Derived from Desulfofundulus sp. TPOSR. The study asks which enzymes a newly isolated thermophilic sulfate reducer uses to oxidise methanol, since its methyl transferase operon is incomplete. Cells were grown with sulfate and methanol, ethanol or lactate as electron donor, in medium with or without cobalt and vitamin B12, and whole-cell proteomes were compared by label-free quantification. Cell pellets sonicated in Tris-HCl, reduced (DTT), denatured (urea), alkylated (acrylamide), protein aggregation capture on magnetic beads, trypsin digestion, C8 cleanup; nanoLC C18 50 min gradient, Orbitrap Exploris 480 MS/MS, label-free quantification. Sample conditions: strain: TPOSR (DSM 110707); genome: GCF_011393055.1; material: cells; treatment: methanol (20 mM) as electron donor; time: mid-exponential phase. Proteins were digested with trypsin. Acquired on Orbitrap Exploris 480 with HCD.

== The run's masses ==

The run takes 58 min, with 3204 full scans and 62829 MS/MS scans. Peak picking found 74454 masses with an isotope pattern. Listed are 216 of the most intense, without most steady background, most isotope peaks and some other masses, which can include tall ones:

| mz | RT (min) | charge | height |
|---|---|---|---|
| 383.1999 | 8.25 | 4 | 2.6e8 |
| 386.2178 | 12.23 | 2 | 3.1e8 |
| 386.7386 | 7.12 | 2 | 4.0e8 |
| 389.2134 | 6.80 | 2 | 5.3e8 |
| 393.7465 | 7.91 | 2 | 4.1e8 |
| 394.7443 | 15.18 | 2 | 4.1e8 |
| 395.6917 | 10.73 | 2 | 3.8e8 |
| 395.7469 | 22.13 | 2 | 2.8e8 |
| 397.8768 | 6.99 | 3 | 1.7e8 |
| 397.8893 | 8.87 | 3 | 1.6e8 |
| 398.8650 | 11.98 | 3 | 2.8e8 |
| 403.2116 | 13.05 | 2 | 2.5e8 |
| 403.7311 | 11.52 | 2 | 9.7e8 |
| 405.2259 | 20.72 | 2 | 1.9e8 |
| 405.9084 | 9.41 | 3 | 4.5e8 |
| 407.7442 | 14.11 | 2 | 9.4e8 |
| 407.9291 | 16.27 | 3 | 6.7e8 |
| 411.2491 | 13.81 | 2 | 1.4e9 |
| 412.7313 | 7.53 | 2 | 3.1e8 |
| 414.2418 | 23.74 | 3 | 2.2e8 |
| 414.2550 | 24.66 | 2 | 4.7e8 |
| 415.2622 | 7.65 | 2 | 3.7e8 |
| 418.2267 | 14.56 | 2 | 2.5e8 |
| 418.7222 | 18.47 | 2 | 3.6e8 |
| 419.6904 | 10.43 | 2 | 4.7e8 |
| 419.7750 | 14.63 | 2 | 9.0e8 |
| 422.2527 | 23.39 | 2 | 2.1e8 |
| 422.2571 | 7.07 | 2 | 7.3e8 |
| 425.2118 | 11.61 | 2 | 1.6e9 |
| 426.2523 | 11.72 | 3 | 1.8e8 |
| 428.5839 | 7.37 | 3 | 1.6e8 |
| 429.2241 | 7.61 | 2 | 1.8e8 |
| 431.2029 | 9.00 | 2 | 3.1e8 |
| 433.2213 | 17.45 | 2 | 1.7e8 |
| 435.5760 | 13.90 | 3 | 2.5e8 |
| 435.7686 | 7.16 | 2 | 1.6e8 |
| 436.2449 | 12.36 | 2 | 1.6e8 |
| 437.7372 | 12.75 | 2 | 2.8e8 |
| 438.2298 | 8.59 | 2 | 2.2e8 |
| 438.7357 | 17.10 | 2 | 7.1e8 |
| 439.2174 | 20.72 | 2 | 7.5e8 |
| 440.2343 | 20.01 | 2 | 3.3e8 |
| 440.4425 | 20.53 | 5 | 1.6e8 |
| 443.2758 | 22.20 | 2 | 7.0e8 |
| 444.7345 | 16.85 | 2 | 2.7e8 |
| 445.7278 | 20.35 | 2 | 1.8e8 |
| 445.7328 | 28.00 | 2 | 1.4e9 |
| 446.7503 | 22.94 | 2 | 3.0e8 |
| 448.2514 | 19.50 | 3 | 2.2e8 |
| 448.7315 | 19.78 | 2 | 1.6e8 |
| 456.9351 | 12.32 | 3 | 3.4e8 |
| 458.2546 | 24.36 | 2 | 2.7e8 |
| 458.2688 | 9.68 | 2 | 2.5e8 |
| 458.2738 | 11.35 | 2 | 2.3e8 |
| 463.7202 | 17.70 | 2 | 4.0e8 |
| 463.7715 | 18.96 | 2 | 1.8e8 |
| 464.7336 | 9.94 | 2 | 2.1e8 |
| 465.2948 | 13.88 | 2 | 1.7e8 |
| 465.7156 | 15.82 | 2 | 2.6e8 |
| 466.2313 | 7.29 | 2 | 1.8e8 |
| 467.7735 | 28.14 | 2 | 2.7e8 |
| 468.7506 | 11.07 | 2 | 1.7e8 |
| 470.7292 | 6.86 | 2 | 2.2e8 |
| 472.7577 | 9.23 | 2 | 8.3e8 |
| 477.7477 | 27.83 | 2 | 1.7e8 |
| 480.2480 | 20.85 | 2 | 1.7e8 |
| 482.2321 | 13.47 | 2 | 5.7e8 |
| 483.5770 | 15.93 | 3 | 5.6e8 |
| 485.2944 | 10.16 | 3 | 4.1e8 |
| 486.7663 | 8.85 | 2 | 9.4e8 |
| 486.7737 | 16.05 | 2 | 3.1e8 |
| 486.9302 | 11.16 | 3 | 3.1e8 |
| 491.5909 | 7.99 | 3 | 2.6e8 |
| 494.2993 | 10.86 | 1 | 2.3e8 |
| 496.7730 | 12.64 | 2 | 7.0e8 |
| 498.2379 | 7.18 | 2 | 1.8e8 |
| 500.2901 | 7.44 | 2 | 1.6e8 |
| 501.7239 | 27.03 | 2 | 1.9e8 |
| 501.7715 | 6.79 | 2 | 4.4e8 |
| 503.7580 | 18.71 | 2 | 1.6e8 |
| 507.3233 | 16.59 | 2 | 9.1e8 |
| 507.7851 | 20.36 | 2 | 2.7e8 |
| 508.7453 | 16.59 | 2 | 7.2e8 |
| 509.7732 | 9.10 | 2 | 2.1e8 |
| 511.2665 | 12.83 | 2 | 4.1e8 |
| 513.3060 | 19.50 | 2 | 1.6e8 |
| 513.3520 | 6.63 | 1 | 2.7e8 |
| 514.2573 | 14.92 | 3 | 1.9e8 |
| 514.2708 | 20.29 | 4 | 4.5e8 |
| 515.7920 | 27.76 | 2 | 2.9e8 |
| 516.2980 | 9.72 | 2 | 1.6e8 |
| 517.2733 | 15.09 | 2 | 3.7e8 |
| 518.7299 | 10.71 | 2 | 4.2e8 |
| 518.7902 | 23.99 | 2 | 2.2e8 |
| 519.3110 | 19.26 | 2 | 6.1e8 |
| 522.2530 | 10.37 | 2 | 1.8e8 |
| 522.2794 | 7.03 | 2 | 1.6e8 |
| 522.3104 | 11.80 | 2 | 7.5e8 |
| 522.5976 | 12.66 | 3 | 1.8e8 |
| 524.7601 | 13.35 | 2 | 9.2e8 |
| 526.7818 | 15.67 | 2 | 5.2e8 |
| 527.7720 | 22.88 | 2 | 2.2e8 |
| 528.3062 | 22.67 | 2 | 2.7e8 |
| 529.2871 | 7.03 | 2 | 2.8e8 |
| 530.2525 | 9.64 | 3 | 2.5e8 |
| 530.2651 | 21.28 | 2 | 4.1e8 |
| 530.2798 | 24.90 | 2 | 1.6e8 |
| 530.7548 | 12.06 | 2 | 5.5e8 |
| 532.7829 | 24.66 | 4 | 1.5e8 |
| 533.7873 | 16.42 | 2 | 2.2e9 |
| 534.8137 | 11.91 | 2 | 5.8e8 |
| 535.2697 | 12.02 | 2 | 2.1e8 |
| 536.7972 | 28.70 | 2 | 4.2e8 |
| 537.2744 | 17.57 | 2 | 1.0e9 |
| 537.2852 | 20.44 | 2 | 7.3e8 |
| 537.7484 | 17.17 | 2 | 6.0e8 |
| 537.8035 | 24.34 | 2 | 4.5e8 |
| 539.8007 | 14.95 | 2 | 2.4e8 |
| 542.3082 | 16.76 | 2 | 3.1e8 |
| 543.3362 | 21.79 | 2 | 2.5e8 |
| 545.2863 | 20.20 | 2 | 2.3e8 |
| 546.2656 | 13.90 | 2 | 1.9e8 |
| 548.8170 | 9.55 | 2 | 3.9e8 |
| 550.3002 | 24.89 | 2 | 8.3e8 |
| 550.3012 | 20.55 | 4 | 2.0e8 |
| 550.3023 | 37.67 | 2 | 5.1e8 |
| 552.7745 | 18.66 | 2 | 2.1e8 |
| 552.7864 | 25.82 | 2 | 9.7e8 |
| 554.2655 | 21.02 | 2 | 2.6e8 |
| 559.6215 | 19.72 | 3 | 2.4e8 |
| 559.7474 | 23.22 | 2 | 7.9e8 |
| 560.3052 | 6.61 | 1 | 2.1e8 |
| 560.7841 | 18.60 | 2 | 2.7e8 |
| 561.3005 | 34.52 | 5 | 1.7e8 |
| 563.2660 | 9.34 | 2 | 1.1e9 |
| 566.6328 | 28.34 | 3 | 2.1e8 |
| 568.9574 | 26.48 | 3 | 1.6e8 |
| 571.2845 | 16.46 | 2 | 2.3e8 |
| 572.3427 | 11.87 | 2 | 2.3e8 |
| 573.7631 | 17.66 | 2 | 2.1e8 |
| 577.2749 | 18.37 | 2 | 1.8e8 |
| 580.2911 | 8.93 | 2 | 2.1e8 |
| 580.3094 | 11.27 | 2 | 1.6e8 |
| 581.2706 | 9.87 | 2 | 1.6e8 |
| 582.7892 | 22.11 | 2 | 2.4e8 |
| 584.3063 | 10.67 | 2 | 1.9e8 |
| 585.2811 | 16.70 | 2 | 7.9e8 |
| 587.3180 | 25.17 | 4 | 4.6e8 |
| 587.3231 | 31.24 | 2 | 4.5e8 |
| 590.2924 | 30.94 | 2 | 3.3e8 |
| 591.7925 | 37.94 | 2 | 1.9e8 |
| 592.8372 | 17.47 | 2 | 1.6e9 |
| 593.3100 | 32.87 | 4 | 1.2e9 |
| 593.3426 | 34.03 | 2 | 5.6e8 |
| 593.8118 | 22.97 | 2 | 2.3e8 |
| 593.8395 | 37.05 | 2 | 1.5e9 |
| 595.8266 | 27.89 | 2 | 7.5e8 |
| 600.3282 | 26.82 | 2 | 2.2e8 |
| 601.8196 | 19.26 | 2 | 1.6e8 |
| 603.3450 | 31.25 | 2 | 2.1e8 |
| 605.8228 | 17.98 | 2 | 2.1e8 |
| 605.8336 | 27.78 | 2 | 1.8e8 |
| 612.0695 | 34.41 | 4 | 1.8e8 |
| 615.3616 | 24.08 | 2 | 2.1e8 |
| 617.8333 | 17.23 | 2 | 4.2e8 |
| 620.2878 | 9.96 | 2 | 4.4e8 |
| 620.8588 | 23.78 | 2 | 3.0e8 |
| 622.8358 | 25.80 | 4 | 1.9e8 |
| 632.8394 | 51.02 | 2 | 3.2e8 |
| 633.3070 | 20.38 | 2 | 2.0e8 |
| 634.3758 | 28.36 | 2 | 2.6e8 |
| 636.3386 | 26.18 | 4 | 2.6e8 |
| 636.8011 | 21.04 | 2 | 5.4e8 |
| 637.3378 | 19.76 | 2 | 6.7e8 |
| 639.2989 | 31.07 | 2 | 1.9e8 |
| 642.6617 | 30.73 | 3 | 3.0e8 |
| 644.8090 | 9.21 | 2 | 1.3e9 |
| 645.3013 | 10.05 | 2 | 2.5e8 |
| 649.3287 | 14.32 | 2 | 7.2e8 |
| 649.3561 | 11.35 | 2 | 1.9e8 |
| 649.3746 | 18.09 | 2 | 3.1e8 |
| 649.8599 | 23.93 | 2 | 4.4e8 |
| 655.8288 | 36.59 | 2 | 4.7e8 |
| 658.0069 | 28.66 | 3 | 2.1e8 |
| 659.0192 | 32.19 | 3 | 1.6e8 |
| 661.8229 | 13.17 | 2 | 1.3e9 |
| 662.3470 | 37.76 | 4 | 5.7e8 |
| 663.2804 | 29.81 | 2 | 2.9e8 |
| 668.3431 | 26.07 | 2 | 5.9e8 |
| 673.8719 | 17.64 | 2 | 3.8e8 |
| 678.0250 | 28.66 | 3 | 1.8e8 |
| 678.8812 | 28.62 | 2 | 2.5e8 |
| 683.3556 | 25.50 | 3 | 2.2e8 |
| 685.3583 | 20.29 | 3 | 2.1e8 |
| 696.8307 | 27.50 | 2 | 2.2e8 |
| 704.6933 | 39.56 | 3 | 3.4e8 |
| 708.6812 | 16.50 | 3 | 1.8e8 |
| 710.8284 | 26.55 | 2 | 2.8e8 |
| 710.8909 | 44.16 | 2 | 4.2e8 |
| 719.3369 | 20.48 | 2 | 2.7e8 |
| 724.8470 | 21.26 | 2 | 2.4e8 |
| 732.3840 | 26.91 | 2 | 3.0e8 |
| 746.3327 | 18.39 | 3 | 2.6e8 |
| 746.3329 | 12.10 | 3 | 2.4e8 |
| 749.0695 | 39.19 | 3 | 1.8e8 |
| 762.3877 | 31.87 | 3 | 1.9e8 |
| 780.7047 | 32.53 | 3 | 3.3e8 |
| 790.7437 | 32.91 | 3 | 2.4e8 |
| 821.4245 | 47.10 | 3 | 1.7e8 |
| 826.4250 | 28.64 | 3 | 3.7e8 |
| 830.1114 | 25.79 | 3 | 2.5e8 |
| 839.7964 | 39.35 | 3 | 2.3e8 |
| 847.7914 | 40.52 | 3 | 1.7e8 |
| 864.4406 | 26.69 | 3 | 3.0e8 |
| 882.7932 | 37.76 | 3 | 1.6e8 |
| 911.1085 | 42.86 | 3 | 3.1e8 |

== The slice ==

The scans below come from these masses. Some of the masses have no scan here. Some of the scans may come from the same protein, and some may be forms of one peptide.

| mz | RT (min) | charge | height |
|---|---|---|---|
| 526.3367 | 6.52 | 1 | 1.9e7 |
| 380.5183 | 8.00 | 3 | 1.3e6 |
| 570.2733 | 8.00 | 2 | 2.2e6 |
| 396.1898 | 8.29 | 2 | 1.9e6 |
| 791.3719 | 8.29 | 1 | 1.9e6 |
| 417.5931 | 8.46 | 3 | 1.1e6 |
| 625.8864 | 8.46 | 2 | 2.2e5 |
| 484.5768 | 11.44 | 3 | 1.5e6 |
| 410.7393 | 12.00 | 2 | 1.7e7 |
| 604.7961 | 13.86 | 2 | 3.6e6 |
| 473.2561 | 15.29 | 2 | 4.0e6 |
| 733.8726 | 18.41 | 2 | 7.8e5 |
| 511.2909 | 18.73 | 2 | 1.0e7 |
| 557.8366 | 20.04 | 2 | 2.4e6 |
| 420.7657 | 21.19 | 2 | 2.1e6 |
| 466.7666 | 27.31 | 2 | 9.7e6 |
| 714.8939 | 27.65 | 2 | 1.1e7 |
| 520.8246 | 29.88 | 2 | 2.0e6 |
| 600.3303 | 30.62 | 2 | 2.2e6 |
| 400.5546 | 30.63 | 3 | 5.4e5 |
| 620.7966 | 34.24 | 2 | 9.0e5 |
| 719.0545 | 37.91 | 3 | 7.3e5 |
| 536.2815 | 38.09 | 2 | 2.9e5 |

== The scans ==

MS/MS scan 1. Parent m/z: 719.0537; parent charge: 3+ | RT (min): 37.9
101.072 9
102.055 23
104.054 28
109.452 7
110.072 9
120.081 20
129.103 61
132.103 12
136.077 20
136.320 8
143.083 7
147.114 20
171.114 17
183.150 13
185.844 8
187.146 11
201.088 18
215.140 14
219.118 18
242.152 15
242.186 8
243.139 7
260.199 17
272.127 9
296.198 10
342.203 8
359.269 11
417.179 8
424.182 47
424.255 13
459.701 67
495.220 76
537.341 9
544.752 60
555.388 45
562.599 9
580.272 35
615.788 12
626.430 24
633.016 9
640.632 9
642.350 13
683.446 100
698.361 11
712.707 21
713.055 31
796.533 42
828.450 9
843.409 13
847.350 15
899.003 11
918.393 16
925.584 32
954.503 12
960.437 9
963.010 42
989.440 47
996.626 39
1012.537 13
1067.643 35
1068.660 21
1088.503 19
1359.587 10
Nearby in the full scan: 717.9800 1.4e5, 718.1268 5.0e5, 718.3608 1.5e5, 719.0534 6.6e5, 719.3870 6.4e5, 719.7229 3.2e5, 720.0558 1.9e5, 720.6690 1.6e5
Explained peaks:
ion	m/z
imm(E)	102.055
imm(M)	104.054
y(1)-H2O	129.103
int. AA	143.083
y(1)	147.114
int. AV	171.114
int. EA	201.088
a(2)	219.118
int. AAV	242.152
y(2)-H2O	242.186
y(2)	260.199
int. EAA	272.127
int. PVV	296.198
y(3)	359.269
b(4)-H2O	417.179
y(5)	555.388
y(6)	626.430
y(7)	683.446
p-H2O^3+	713.055
y(8)	796.533
b(8)	847.350
b(9)	918.393
y(9)	925.584
b(10)	989.440
y(10)	996.626
y(11)	1067.643
b(11)	1088.503
b(14)	1359.587
Best match: M(ox)VTSPDEAAAVAAEIGAPVVIK (confidence 99%)

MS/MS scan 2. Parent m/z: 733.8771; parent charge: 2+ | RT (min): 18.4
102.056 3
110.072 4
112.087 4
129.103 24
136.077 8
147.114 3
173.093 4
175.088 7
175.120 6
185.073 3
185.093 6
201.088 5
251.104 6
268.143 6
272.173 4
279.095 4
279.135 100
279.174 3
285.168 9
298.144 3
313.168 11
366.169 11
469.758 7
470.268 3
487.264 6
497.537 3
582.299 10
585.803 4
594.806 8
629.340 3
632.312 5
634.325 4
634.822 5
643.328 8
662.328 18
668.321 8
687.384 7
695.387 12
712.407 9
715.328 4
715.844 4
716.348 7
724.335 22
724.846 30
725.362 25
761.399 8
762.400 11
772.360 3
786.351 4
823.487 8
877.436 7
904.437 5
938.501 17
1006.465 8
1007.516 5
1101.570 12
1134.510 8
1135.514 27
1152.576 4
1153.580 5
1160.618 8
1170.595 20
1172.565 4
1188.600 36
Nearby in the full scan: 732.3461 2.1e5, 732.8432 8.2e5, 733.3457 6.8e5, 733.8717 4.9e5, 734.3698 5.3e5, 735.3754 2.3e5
Explained peaks:
ion	m/z
imm(E)	102.056
imm(R-NH3)	112.087
imm(Y)	136.077
int. AE-CO	173.093
int. SP	185.093
int. AE	201.088
int. YS	251.104
b(2)-NH3	268.143
y(2)	279.135
b(2)	285.168
y(3)	366.169
b(8)^2+	469.758
b(5)	582.299
b(10)-H2O^2+	585.803
b(10)^2+	594.806
b(11)-H2O^2+	634.325
b(11)-NH3^2+	634.822
b(11)^2+	643.328
b(6)	695.387
p-NH3^2+	725.362
y(6)	772.360
b(7)	823.487
b(8)	938.501
b(9)	1101.570
a(10)	1160.618
b(10)-H2O	1170.595
b(10)	1188.600
Best match: QRPAEIKDYSPY (confidence 90%)

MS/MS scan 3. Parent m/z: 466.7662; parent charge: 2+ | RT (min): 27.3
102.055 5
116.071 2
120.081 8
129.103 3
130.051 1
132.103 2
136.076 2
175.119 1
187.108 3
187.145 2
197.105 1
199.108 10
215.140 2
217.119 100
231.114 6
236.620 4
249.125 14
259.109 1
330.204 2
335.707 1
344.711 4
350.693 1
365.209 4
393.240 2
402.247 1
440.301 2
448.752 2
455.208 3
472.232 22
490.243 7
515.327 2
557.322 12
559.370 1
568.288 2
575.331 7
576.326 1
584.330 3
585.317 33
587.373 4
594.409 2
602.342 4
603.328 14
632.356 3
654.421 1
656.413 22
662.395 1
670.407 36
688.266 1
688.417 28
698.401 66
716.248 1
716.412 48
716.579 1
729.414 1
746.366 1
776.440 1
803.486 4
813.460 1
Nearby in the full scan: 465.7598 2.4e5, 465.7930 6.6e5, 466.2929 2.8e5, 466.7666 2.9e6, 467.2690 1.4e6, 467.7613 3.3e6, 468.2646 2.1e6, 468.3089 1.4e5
Explained peaks:
ion	m/z
a(1)	102.055
imm(F)	120.081
y(2)-H2O	199.108
y(2)	217.119
b(4)-H2O^2+	236.620
a(2)	249.125
b(2)-H2O	259.109
y(3)	330.204
y(7)-H2O^2+	393.240
y(7)^2+	402.247
int. GRLL	440.301
b(4)-H2O	472.232
b(4)	490.243
a(5)	575.331
b(5)-H2O	585.317
b(5)	603.328
y(6)	656.413
a(6)	688.417
b(6)-H2O	698.401
b(6)	716.412
y(7)	803.486
b(7)	813.460
Best match: EFGRLLPT (confidence 99%)

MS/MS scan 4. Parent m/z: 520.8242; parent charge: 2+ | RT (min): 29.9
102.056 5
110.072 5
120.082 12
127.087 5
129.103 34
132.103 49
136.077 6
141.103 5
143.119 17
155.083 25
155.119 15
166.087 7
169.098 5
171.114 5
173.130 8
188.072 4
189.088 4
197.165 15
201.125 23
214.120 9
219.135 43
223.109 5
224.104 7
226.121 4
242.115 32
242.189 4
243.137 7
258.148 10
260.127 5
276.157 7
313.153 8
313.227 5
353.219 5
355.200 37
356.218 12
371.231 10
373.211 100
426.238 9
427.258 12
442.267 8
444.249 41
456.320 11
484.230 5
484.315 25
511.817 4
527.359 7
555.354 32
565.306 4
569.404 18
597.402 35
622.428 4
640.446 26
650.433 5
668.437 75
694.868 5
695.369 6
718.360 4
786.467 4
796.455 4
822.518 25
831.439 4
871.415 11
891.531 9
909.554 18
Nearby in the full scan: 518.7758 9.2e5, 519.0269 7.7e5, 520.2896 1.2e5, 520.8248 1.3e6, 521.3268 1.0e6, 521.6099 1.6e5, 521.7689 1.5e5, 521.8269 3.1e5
Explained peaks:
ion	m/z
imm(E)	102.056
int. PG-CO	127.087
y(1)	132.103
int. AP-CO	141.103
int. PG	155.083
int. AP	169.098
y(2)-H2O	201.125
y(2)	219.135
int. PGS-H2O	224.104
int. APG	226.121
int. PGS	242.115
b(2)	242.189
int. IE	243.137
y(3)-H2O	258.148
y(3)	276.157
int. APGS	313.153
b(3)-H2O	353.219
y(4)-H2O	355.200
int. IEI	356.218
b(3)	371.231
y(4)	373.211
y(5)-H2O	426.238
int. EIIA	427.258
y(5)	444.249
a(4)	456.320
b(4)	484.315
p-H2O^2+	511.817
a(5)	569.404
b(5)	597.402
a(6)	640.446
b(6)-H2O	650.433
b(6)	668.437
b(8)	822.518
b(9)-H2O	891.531
b(9)	909.554
Best match: KIEIIAPGSL (confidence 99%)

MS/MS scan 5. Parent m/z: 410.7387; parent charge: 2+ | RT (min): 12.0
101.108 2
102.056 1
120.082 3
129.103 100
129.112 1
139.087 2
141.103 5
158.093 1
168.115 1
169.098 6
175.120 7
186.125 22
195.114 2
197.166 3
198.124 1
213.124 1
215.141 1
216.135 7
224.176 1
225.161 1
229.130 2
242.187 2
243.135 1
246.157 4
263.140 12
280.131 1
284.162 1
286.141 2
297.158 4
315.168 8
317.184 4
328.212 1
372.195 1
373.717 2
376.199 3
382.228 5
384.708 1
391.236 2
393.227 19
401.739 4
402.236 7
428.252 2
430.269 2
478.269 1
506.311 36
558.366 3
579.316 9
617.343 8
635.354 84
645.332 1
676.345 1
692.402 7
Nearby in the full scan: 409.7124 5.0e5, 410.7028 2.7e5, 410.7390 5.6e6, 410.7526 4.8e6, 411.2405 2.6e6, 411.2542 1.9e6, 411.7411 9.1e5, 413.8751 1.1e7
Explained peaks:
ion	m/z
imm(K)	101.108
imm(E)	102.056
imm(F)	120.082
imm(R)	129.112
y(1)-NH3	158.093
b(2)-H2O	168.115
b(2)-NH3	169.098
y(1)	175.120
b(2)	186.125
int. EL-CO	215.141
y(2)-NH3	229.130
int. EL	243.135
y(2)	246.157
b(3)-H2O	297.158
b(3)	315.168
y(6)-NH3^2+	373.717
y(3)-NH3	376.199
y(6)^2+	382.228
y(3)	393.227
b(4)	428.252
y(4)	506.311
y(5)-H2O	617.343
y(5)	635.354
Best match: GKELFAR (confidence 85%) / GKEIFAR (confidence 15%)

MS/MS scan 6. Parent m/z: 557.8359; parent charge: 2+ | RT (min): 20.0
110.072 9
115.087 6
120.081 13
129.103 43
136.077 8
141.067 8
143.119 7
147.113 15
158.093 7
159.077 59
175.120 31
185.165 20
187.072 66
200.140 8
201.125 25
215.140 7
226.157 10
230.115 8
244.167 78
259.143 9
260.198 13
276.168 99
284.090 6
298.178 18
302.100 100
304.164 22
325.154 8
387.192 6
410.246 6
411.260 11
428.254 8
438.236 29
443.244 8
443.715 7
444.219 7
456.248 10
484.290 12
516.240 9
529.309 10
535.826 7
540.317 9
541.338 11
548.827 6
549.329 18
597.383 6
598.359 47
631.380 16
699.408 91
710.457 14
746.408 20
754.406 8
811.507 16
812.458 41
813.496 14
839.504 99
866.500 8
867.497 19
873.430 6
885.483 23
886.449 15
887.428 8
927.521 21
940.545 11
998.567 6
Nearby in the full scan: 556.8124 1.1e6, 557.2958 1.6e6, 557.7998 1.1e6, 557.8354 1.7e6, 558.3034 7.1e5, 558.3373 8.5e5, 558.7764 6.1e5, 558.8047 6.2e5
Explained peaks:
ion	m/z
y(1)-NH3	158.093
y(1)	175.120
a(2)	185.165
y(2)-NH3	259.143
y(2)	276.168
y(7)-NH3^2+	443.244
b(4)	484.290
p-H2O^2+	548.827
y(5)	631.380
b(6)	710.457
y(6)	746.408
a(7)	811.507
b(7)	839.504
y(7)-NH3	885.483
b(8)	940.545
y(8)-NH3	998.567
Best match: VIRDLLETR (confidence 99%)

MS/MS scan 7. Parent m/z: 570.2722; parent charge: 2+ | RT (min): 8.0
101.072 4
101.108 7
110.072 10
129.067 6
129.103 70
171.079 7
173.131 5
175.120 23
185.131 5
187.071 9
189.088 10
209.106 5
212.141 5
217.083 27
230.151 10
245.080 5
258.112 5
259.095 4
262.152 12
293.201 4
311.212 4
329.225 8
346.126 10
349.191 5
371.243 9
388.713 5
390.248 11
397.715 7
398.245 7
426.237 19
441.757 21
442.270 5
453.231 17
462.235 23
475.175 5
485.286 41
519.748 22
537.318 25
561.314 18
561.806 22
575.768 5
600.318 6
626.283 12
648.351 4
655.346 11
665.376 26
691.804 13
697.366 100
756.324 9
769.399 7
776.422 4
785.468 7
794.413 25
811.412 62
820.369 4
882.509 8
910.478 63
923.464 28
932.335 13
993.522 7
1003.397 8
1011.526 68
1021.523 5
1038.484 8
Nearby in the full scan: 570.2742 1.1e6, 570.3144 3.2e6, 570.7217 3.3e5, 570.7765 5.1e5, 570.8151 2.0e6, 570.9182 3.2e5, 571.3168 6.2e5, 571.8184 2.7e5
Explained peaks:
ion	m/z
imm(Q)	101.072
imm(K)	101.108
y(1)	175.120
a(2)	189.088
b(2)	217.083
y(2)	262.152
b(3)	346.126
y(6)-H2O^2+	388.713
y(3)	390.248
y(6)^2+	397.715
y(7)-H2O^2+	453.231
y(7)^2+	462.235
y(8)^2+	519.748
y(4)	537.318
y(5)-NH3	648.351
y(5)	665.376
y(6)	794.413
y(7)	923.464
y(8)	1038.484
Best match: TDEEQFKSR (confidence 99%)

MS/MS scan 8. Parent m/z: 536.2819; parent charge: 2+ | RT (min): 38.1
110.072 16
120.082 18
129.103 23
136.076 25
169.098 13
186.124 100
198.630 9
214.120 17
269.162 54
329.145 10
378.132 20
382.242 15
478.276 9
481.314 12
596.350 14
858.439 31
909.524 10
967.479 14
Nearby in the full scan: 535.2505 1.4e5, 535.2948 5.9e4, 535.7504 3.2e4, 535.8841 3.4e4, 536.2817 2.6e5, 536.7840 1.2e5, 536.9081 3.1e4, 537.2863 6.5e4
Explained peaks:
ion	m/z
imm(H)	110.072
imm(F)	120.082
a(2)	186.124
b(2)	214.120
y(2)	269.162
b(3)	329.145
int. DFD	378.132
y(3)	382.242
y(4)	481.314
y(5)	596.350
y(7)	858.439
Best match: NVDFDVIHL (confidence 99%)

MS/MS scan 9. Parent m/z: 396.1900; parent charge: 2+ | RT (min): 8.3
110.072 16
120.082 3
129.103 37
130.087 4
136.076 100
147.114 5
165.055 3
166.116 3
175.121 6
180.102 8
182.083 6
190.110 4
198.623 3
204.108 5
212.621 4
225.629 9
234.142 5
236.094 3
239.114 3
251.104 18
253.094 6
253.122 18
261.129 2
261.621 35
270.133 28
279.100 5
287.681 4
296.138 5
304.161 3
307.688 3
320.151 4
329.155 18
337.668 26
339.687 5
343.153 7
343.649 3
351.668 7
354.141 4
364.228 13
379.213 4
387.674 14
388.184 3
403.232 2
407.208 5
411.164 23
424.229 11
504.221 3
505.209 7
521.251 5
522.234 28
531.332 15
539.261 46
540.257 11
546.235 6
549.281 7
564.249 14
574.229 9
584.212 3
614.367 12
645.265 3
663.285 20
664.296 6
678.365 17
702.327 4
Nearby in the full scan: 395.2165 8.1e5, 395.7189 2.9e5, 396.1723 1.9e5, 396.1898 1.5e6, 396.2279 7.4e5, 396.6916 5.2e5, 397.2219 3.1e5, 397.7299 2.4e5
Explained peaks:
ion	m/z
imm(H)	110.072
imm(Y)	136.076
b(4)-NH3^2+	204.108
b(4)^2+	212.621
int. TH	239.114
int. DY-CO	251.104
int. HD	253.094
y(2)	253.122
b(5)-H2O^2+	261.129
b(5)-NH3^2+	261.621
b(5)^2+	270.133
int. DY	279.100
int. GTH	296.138
b(6)-NH3^2+	343.153
b(6)^2+	351.668
int. THD	354.141
p-NH3^2+	387.674
b(4)-NH3	407.208
int. GTHD	411.164
b(4)	424.229
y(4)	505.209
b(5)-H2O	521.251
b(5)-NH3	522.234
b(5)	539.261
y(6)-H2O	645.265
y(6)	663.285
b(6)	702.327
Best match: KGTHDYA (confidence 90%)

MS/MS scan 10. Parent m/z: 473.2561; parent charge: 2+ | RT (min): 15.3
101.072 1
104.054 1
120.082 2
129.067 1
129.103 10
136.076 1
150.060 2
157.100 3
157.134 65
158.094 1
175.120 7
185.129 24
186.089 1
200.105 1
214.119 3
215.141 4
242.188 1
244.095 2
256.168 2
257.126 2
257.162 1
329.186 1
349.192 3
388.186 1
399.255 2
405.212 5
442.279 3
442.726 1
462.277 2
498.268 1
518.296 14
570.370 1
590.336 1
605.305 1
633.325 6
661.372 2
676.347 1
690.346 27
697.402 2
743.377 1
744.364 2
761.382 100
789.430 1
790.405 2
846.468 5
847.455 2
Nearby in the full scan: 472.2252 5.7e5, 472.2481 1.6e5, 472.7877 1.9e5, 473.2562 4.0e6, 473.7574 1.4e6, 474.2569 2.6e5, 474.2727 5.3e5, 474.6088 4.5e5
Explained peaks:
ion	m/z
int. AG-CO	101.072
int. AG	129.067
a(2)	157.134
y(1)-NH3	158.094
y(1)	175.120
b(2)	185.129
int. LT	215.141
int. AGD	244.095
b(3)	256.168
y(3)-NH3	388.186
y(3)	405.212
y(4)	518.296
y(5)	633.325
y(6)	690.346
y(7)-H2O	743.377
y(7)-NH3	744.364
y(7)	761.382
Best match: AIAGDLTER (confidence 99%)

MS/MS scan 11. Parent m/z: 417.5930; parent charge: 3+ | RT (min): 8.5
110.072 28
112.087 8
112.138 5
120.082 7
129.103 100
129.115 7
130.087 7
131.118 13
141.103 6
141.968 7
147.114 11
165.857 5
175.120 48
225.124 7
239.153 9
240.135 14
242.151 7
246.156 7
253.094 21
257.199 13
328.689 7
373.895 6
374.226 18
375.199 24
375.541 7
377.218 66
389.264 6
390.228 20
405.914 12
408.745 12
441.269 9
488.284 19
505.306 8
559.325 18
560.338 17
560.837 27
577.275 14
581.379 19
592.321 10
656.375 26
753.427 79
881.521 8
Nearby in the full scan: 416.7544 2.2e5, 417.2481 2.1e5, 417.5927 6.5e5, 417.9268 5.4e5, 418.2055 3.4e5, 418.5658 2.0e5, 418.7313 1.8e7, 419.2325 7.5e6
Explained peaks:
ion	m/z
imm(R-NH3)	112.087
imm(R)	129.115
y(1)	175.120
b(2)-NH3	225.124
b(2)	242.151
int. KK	257.199
y(6)^2+	328.689
y(3)	375.199
y(7)^2+	377.218
y(8)^2+	441.269
y(4)	488.284
y(9)^2+	505.306
y(5)	559.325
y(10)-H2O^2+	560.338
y(10)-NH3^2+	560.837
y(6)	656.375
y(7)	753.427
y(8)	881.521
Best match: IQKKPPALAER (confidence 99%)

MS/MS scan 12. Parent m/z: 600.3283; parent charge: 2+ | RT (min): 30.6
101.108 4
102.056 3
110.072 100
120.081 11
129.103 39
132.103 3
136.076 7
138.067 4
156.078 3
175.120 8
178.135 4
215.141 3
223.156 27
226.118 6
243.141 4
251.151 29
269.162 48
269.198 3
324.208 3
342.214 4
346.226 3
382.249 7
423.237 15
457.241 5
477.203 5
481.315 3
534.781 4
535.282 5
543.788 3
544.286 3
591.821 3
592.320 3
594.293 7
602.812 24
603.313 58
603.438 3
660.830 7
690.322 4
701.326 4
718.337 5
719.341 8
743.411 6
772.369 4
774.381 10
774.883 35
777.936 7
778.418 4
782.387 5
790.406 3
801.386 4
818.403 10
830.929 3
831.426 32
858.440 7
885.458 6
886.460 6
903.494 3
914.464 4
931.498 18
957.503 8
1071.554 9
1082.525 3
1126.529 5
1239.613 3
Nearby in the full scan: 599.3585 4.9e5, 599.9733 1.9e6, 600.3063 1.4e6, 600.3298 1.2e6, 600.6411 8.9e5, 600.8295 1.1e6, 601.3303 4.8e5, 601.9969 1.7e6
Against scan 8, the neutral mass is about 128.09 Da heavier. The peaks in common include that scan's y(2), y(3), y(4) and y(7). Shifted by that mass: scan 8's b(2) to 342.214 (b(3) here), b(3) to 457.241 (b(4) here).
Explained peaks:
ion	m/z
a(1)	101.108
imm(H)	110.072
imm(F)	120.081
y(1)	132.103
b(2)-NH3	226.118
b(2)	243.141
y(2)-H2O	251.151
y(2)	269.162
b(3)-H2O	324.208
b(3)	342.214
y(3)	382.249
b(4)	457.241
int. VDFD	477.203
y(4)	481.315
b(9)^2+	534.781
b(9)^2+ 13C	535.282
p-NH3^2+	591.821
p-NH3^2+ 13C	592.320
b(6)-H2O	701.326
b(6)	719.341
y(6)	743.411
b(7)-NH3	801.386
b(7)	818.403
y(7)	858.440
a(8)	903.494
b(8)-NH3	914.464
b(8)	931.498
y(8)	957.503
y(9)	1071.554
Best match: KNVDFDVIHL (confidence 99%)

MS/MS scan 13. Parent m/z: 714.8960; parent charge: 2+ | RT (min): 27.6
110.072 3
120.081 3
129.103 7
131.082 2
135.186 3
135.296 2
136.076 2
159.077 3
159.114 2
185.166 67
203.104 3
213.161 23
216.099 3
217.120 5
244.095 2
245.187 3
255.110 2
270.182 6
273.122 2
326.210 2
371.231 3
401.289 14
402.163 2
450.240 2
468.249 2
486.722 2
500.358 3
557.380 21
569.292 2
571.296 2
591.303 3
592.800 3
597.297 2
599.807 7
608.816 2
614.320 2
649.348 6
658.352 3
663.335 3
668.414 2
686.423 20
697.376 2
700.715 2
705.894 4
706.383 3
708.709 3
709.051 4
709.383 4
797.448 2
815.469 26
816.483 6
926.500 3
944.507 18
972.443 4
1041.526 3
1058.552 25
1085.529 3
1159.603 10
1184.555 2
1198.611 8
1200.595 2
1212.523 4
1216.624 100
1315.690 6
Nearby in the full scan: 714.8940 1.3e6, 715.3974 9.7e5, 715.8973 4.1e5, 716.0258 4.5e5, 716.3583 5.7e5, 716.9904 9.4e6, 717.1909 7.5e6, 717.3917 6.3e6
Explained peaks:
ion	m/z
int. GT-CO	131.082
int. GT	159.077
a(2)	185.166
b(2)	213.161
int. TN	216.099
int. NE	244.095
y(2)	245.187
int. GTN-H2O	255.110
b(3)	270.182
int. GTN	273.122
b(4)	371.231
y(3)	401.289
int. GTNE	402.163
b(5)-NH3	468.249
y(4)	500.358
y(5)	557.380
y(10)-H2O^2+	571.296
b(11)^2+	592.800
y(11)-H2O^2+	599.807
y(11)^2+	608.816
b(6)	614.320
b(12)^2+	649.348
y(12)^2+	658.352
y(6)-H2O	668.414
y(6)	686.423
p-NH3^2+	706.383
y(7)-H2O	797.448
y(7)	815.469
y(8)-H2O	926.500
y(8)	944.507
y(9)-NH3	1041.526
y(9)	1058.552
y(10)	1159.603
y(11)-H2O	1198.611
y(11)	1216.624
y(12)	1315.690
Best match: LVGTNEEEGVRIL (confidence 99%)

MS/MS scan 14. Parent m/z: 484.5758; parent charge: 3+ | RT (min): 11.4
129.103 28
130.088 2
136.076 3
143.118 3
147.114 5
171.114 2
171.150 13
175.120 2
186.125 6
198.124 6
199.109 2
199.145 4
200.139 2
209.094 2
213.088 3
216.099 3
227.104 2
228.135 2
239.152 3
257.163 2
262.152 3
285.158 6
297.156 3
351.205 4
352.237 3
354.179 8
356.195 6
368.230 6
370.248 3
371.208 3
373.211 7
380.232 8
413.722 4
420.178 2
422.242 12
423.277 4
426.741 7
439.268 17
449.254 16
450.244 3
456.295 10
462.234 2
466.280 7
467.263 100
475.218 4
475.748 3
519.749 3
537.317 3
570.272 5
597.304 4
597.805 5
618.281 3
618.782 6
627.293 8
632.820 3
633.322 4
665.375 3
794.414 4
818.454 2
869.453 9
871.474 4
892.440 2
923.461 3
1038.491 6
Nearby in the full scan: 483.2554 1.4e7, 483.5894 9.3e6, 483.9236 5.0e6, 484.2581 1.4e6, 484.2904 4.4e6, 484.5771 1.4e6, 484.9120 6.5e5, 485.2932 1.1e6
Relative to scan 7, this peptide measures about 312.18 Da heavier. Recurring here: scan 7's y(2), y(4), y(5), y(6), y(7), y(7)^2+, y(8) and y(8)^2+.
Explained peaks:
ion	m/z
a(2)	171.150
y(1)	175.120
b(2)	199.145
y(2)	262.152
y(7)^2+	462.234
y(8)^2+	519.749
y(4)	537.317
y(9)^2+	570.272
y(10)-NH3^2+	618.782
y(10)^2+	627.293
y(5)	665.375
y(6)	794.414
y(7)	923.461
y(8)	1038.491
Best match: VVNTDEEQFKSR (confidence 90%)

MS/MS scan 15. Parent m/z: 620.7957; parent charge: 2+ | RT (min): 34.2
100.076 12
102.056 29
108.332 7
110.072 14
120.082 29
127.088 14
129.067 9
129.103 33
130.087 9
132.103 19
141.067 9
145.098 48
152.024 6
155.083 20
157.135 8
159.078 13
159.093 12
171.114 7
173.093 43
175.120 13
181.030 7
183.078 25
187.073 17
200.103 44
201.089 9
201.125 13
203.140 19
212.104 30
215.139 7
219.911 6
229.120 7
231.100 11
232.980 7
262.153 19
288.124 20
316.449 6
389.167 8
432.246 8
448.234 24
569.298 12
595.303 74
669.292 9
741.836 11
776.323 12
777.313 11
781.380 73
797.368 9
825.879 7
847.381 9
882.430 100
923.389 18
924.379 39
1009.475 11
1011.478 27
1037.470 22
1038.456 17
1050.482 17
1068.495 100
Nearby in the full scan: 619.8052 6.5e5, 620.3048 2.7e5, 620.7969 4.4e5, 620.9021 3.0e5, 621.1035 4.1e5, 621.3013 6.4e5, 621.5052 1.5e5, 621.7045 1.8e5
Explained peaks:
ion	m/z
imm(E)	102.056
imm(F)	120.082
int. TG-H2O	141.067
a(2)	145.098
b(2)-H2O	155.083
int. TG	159.078
imm(W)	159.093
b(2)	173.093
y(1)	175.120
int. GE	187.073
b(3)-H2O	212.104
int. ET	231.100
y(2)	262.153
int. TGE	288.124
int. TGET	389.167
y(3)	448.234
y(4)	595.303
y(5)	781.380
y(6)	882.430
y(7)	1011.478
y(8)-H2O	1050.482
y(8)	1068.495
Best match: ATGETWFWSR (confidence 99%)

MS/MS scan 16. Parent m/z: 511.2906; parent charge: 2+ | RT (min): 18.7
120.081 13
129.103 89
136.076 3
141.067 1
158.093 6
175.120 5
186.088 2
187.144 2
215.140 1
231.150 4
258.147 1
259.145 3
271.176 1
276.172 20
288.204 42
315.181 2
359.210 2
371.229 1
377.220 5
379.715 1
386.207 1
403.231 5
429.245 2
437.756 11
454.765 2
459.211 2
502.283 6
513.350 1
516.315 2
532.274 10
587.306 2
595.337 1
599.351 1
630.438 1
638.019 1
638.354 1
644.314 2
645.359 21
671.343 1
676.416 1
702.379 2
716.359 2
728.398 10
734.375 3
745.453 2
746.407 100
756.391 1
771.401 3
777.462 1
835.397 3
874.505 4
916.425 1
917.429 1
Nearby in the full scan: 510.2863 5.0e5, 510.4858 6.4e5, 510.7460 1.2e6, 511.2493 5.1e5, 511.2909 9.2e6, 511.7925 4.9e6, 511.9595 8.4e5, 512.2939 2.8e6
Explained peaks:
ion	m/z
imm(F)	120.081
y(1)-NH3	158.093
y(1)	175.120
int. TI-CO	187.144
int. TI	215.140
b(2)-NH3	259.145
y(2)-NH3	271.176
b(2)	276.172
y(2)	288.204
b(3)-H2O	359.210
b(3)	377.220
y(3)-NH3	386.207
y(3)	403.231
y(7)-NH3^2+	429.245
y(7)^2+	437.756
int. TIED	459.211
p-H2O^2+	502.283
y(4)	532.274
y(5)	645.359
b(6)-H2O	716.359
y(6)-H2O	728.398
b(6)	734.375
y(6)	746.407
y(7)	874.505
Best match: FKTIEDLR (confidence 99%)

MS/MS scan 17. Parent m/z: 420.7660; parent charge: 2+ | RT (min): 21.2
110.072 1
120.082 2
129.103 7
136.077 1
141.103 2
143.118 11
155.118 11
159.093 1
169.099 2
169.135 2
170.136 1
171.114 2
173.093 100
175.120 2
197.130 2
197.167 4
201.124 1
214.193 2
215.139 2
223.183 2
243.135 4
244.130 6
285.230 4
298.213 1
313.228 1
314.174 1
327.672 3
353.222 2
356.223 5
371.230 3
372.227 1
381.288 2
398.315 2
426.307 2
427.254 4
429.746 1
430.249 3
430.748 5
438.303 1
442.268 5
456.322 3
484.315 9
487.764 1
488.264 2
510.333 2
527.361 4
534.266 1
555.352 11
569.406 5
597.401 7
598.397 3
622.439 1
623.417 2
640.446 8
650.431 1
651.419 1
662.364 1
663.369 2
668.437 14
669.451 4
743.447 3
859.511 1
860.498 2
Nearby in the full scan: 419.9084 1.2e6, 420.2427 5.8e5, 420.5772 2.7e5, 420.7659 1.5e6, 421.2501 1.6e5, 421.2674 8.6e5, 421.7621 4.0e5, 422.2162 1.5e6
Against scan 4, the neutral mass is about 200.12 Da lighter. The peaks in common include scan 4's b(3), b(4), b(5) and b(6). Shifted by that mass: scan 4's y(4) to 173.093 (y(2) here), y(5) to 244.130 (y(3) here).
Explained peaks:
ion	m/z
int. AP-CO	141.103
int. AP	169.099
y(2)	173.093
a(2)	214.193
int. IE-CO	215.139
int. IE	243.135
y(3)	244.130
int. IIA	298.213
b(3)-H2O	353.222
int. IEI	356.223
b(3)	371.230
int. EIIA	427.254
a(4)	456.322
b(4)	484.315
a(5)	569.406
b(5)	597.401
a(6)	640.446
b(6)-H2O	650.431
b(6)	668.437
Best match: KIEIIAPG (confidence 95%)

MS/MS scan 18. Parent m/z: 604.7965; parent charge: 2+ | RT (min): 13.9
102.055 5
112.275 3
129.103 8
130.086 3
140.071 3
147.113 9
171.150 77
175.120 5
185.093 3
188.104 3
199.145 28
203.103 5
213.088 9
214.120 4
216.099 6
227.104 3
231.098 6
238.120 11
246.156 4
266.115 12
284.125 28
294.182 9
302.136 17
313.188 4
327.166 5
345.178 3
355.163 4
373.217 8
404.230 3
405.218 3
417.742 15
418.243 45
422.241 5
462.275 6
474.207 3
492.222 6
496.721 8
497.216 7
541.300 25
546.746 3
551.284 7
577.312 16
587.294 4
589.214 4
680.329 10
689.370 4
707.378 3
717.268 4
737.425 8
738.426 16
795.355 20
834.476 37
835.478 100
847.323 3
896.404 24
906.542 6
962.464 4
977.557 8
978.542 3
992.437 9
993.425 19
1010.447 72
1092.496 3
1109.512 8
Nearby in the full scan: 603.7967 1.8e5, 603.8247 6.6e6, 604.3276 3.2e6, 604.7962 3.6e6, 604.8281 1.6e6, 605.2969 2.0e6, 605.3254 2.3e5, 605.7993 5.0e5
Relative to scan 14, this peptide measures about 243.13 Da lighter. Recurring here: that scan's b(2). Shifted by that mass: that scan's y(4) to 294.182 (y(2) here), y(5) to 422.241 (y(3) here), y(6) to 551.284 (y(4) here), y(7) to 680.329 (y(5) here), y(8) to 795.355 (y(6) here).
Explained peaks:
ion	m/z
imm(E)	102.055
y(1)-H2O	129.103
y(1)-NH3	130.086
y(1)	147.113
a(2)	171.150
int. NT-CO	188.104
b(2)	199.145
int. VN	214.120
int. NT	216.099
y(2)	294.182
b(3)	313.188
y(3)-H2O	404.230
y(3)-NH3	405.218
y(3)	422.241
y(8)-H2O^2+	496.721
y(8)-NH3^2+	497.216
y(9)-NH3^2+	546.746
y(4)	551.284
y(5)	680.329
y(6)	795.355
y(7)	896.404
y(8)-H2O	992.437
y(8)-NH3	993.425
y(8)	1010.447
y(9)-NH3	1092.496
y(9)	1109.512
Best match: VVNTDEEQFK (confidence 99%)

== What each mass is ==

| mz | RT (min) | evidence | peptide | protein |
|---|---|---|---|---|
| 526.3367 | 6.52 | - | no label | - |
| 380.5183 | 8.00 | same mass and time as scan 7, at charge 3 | TDEEQFKSR | ychF |
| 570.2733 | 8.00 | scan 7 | TDEEQFKSR | ychF |
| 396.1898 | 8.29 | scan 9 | KGTHDYA | CGGC domain-containing protein (A0A6N7IQV6) |
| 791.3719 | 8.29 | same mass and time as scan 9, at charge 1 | KGTHDYA | CGGC domain-containing protein (A0A6N7IQV6) |
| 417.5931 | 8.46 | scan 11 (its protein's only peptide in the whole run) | IQKKPPALAER | Repressor LexA (A0A1M6KEX5) (rests on one peptide) |
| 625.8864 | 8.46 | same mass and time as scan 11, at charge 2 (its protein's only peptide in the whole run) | IQKKPPALAER | Repressor LexA (A0A1M6KEX5) (rests on one peptide) |
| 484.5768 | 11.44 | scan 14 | VVNTDEEQFKSR | ychF |
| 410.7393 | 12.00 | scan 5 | GKELFAR | sucC |
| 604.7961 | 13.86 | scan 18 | VVNTDEEQFK | ychF |
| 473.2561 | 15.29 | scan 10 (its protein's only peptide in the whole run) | AIAGDLTER | Methyl-accepting transducer domain-containing protein (A0A6N7ISJ3) (rests on one peptide) |
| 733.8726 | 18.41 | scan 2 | QRPAEIKDYSPY | KRT14 of Homo sapiens (or a close relative), a contaminant |
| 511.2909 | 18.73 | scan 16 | FKTIEDLR | KRT14 of Homo sapiens (or a close relative), a contaminant |
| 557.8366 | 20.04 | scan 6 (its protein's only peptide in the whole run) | VIRDLLETR | SNF2 family N-terminal domain-containing protein (A0A1M6CQ88) (rests on one peptide) |
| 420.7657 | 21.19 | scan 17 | KIEIIAPG | Uncharacterized protein (A0A1M6HG52) |
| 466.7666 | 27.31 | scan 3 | EFGRLLPT | sucC |
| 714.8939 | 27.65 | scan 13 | LVGTNEEEGVRIL | sucC |
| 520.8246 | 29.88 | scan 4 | KIEIIAPGSL | Uncharacterized protein (A0A1M6HG52) |
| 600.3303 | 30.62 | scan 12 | KNVDFDVIHL | CGGC domain-containing protein (A0A6N7IQV6) |
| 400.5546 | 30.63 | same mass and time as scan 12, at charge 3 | KNVDFDVIHL | CGGC domain-containing protein (A0A6N7IQV6) |
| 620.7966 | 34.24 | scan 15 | ATGETWFWSR | hisI |
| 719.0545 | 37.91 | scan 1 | M(ox)VTSPDEAAAVAAEIGAPVVIK | sucC |
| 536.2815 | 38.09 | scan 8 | NVDFDVIHL | CGGC domain-containing protein (A0A6N7IQV6) |

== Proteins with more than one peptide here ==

- Scans 1, 3, 5 and 13: 4 peptides of Succinate--CoA ligase [ADP-forming] subunit beta (sucC, A0A1M6BK30, Desulfofundulus thermosubterraneus). These scans cover residues 8-14, 24-45, 165-172 and 333-345 of its 371 residues.
- Scans 2 and 16: 2 peptides of Keratin, type I cytoskeletal 14 (KRT14, P02533, Homo sapiens), a common contaminant. These scans cover residues 154-173 of its 472 residues.
- Scans 4 and 17: 2 peptides of Uncharacterized protein (SAMN02745219_02005, A0A1M6HG52, Desulfofundulus thermosubterraneus). These scans cover residues 106-115 of its 147 residues.
- Scans 7, 14 and 18: 3 peptides of Ribosome-binding ATPase YchF (ychF, A0A1M6IJ80, Desulfofundulus thermosubterraneus). These scans cover residues 203-214 of its 363 residues.
- Scans 8, 9 and 12: 3 peptides of CGGC domain-containing protein (GFC01_06435, A0A6N7IQV6, Desulfofundulus thermobenzoicus). These scans cover residues 65-74 and 107-113 of its 113 residues.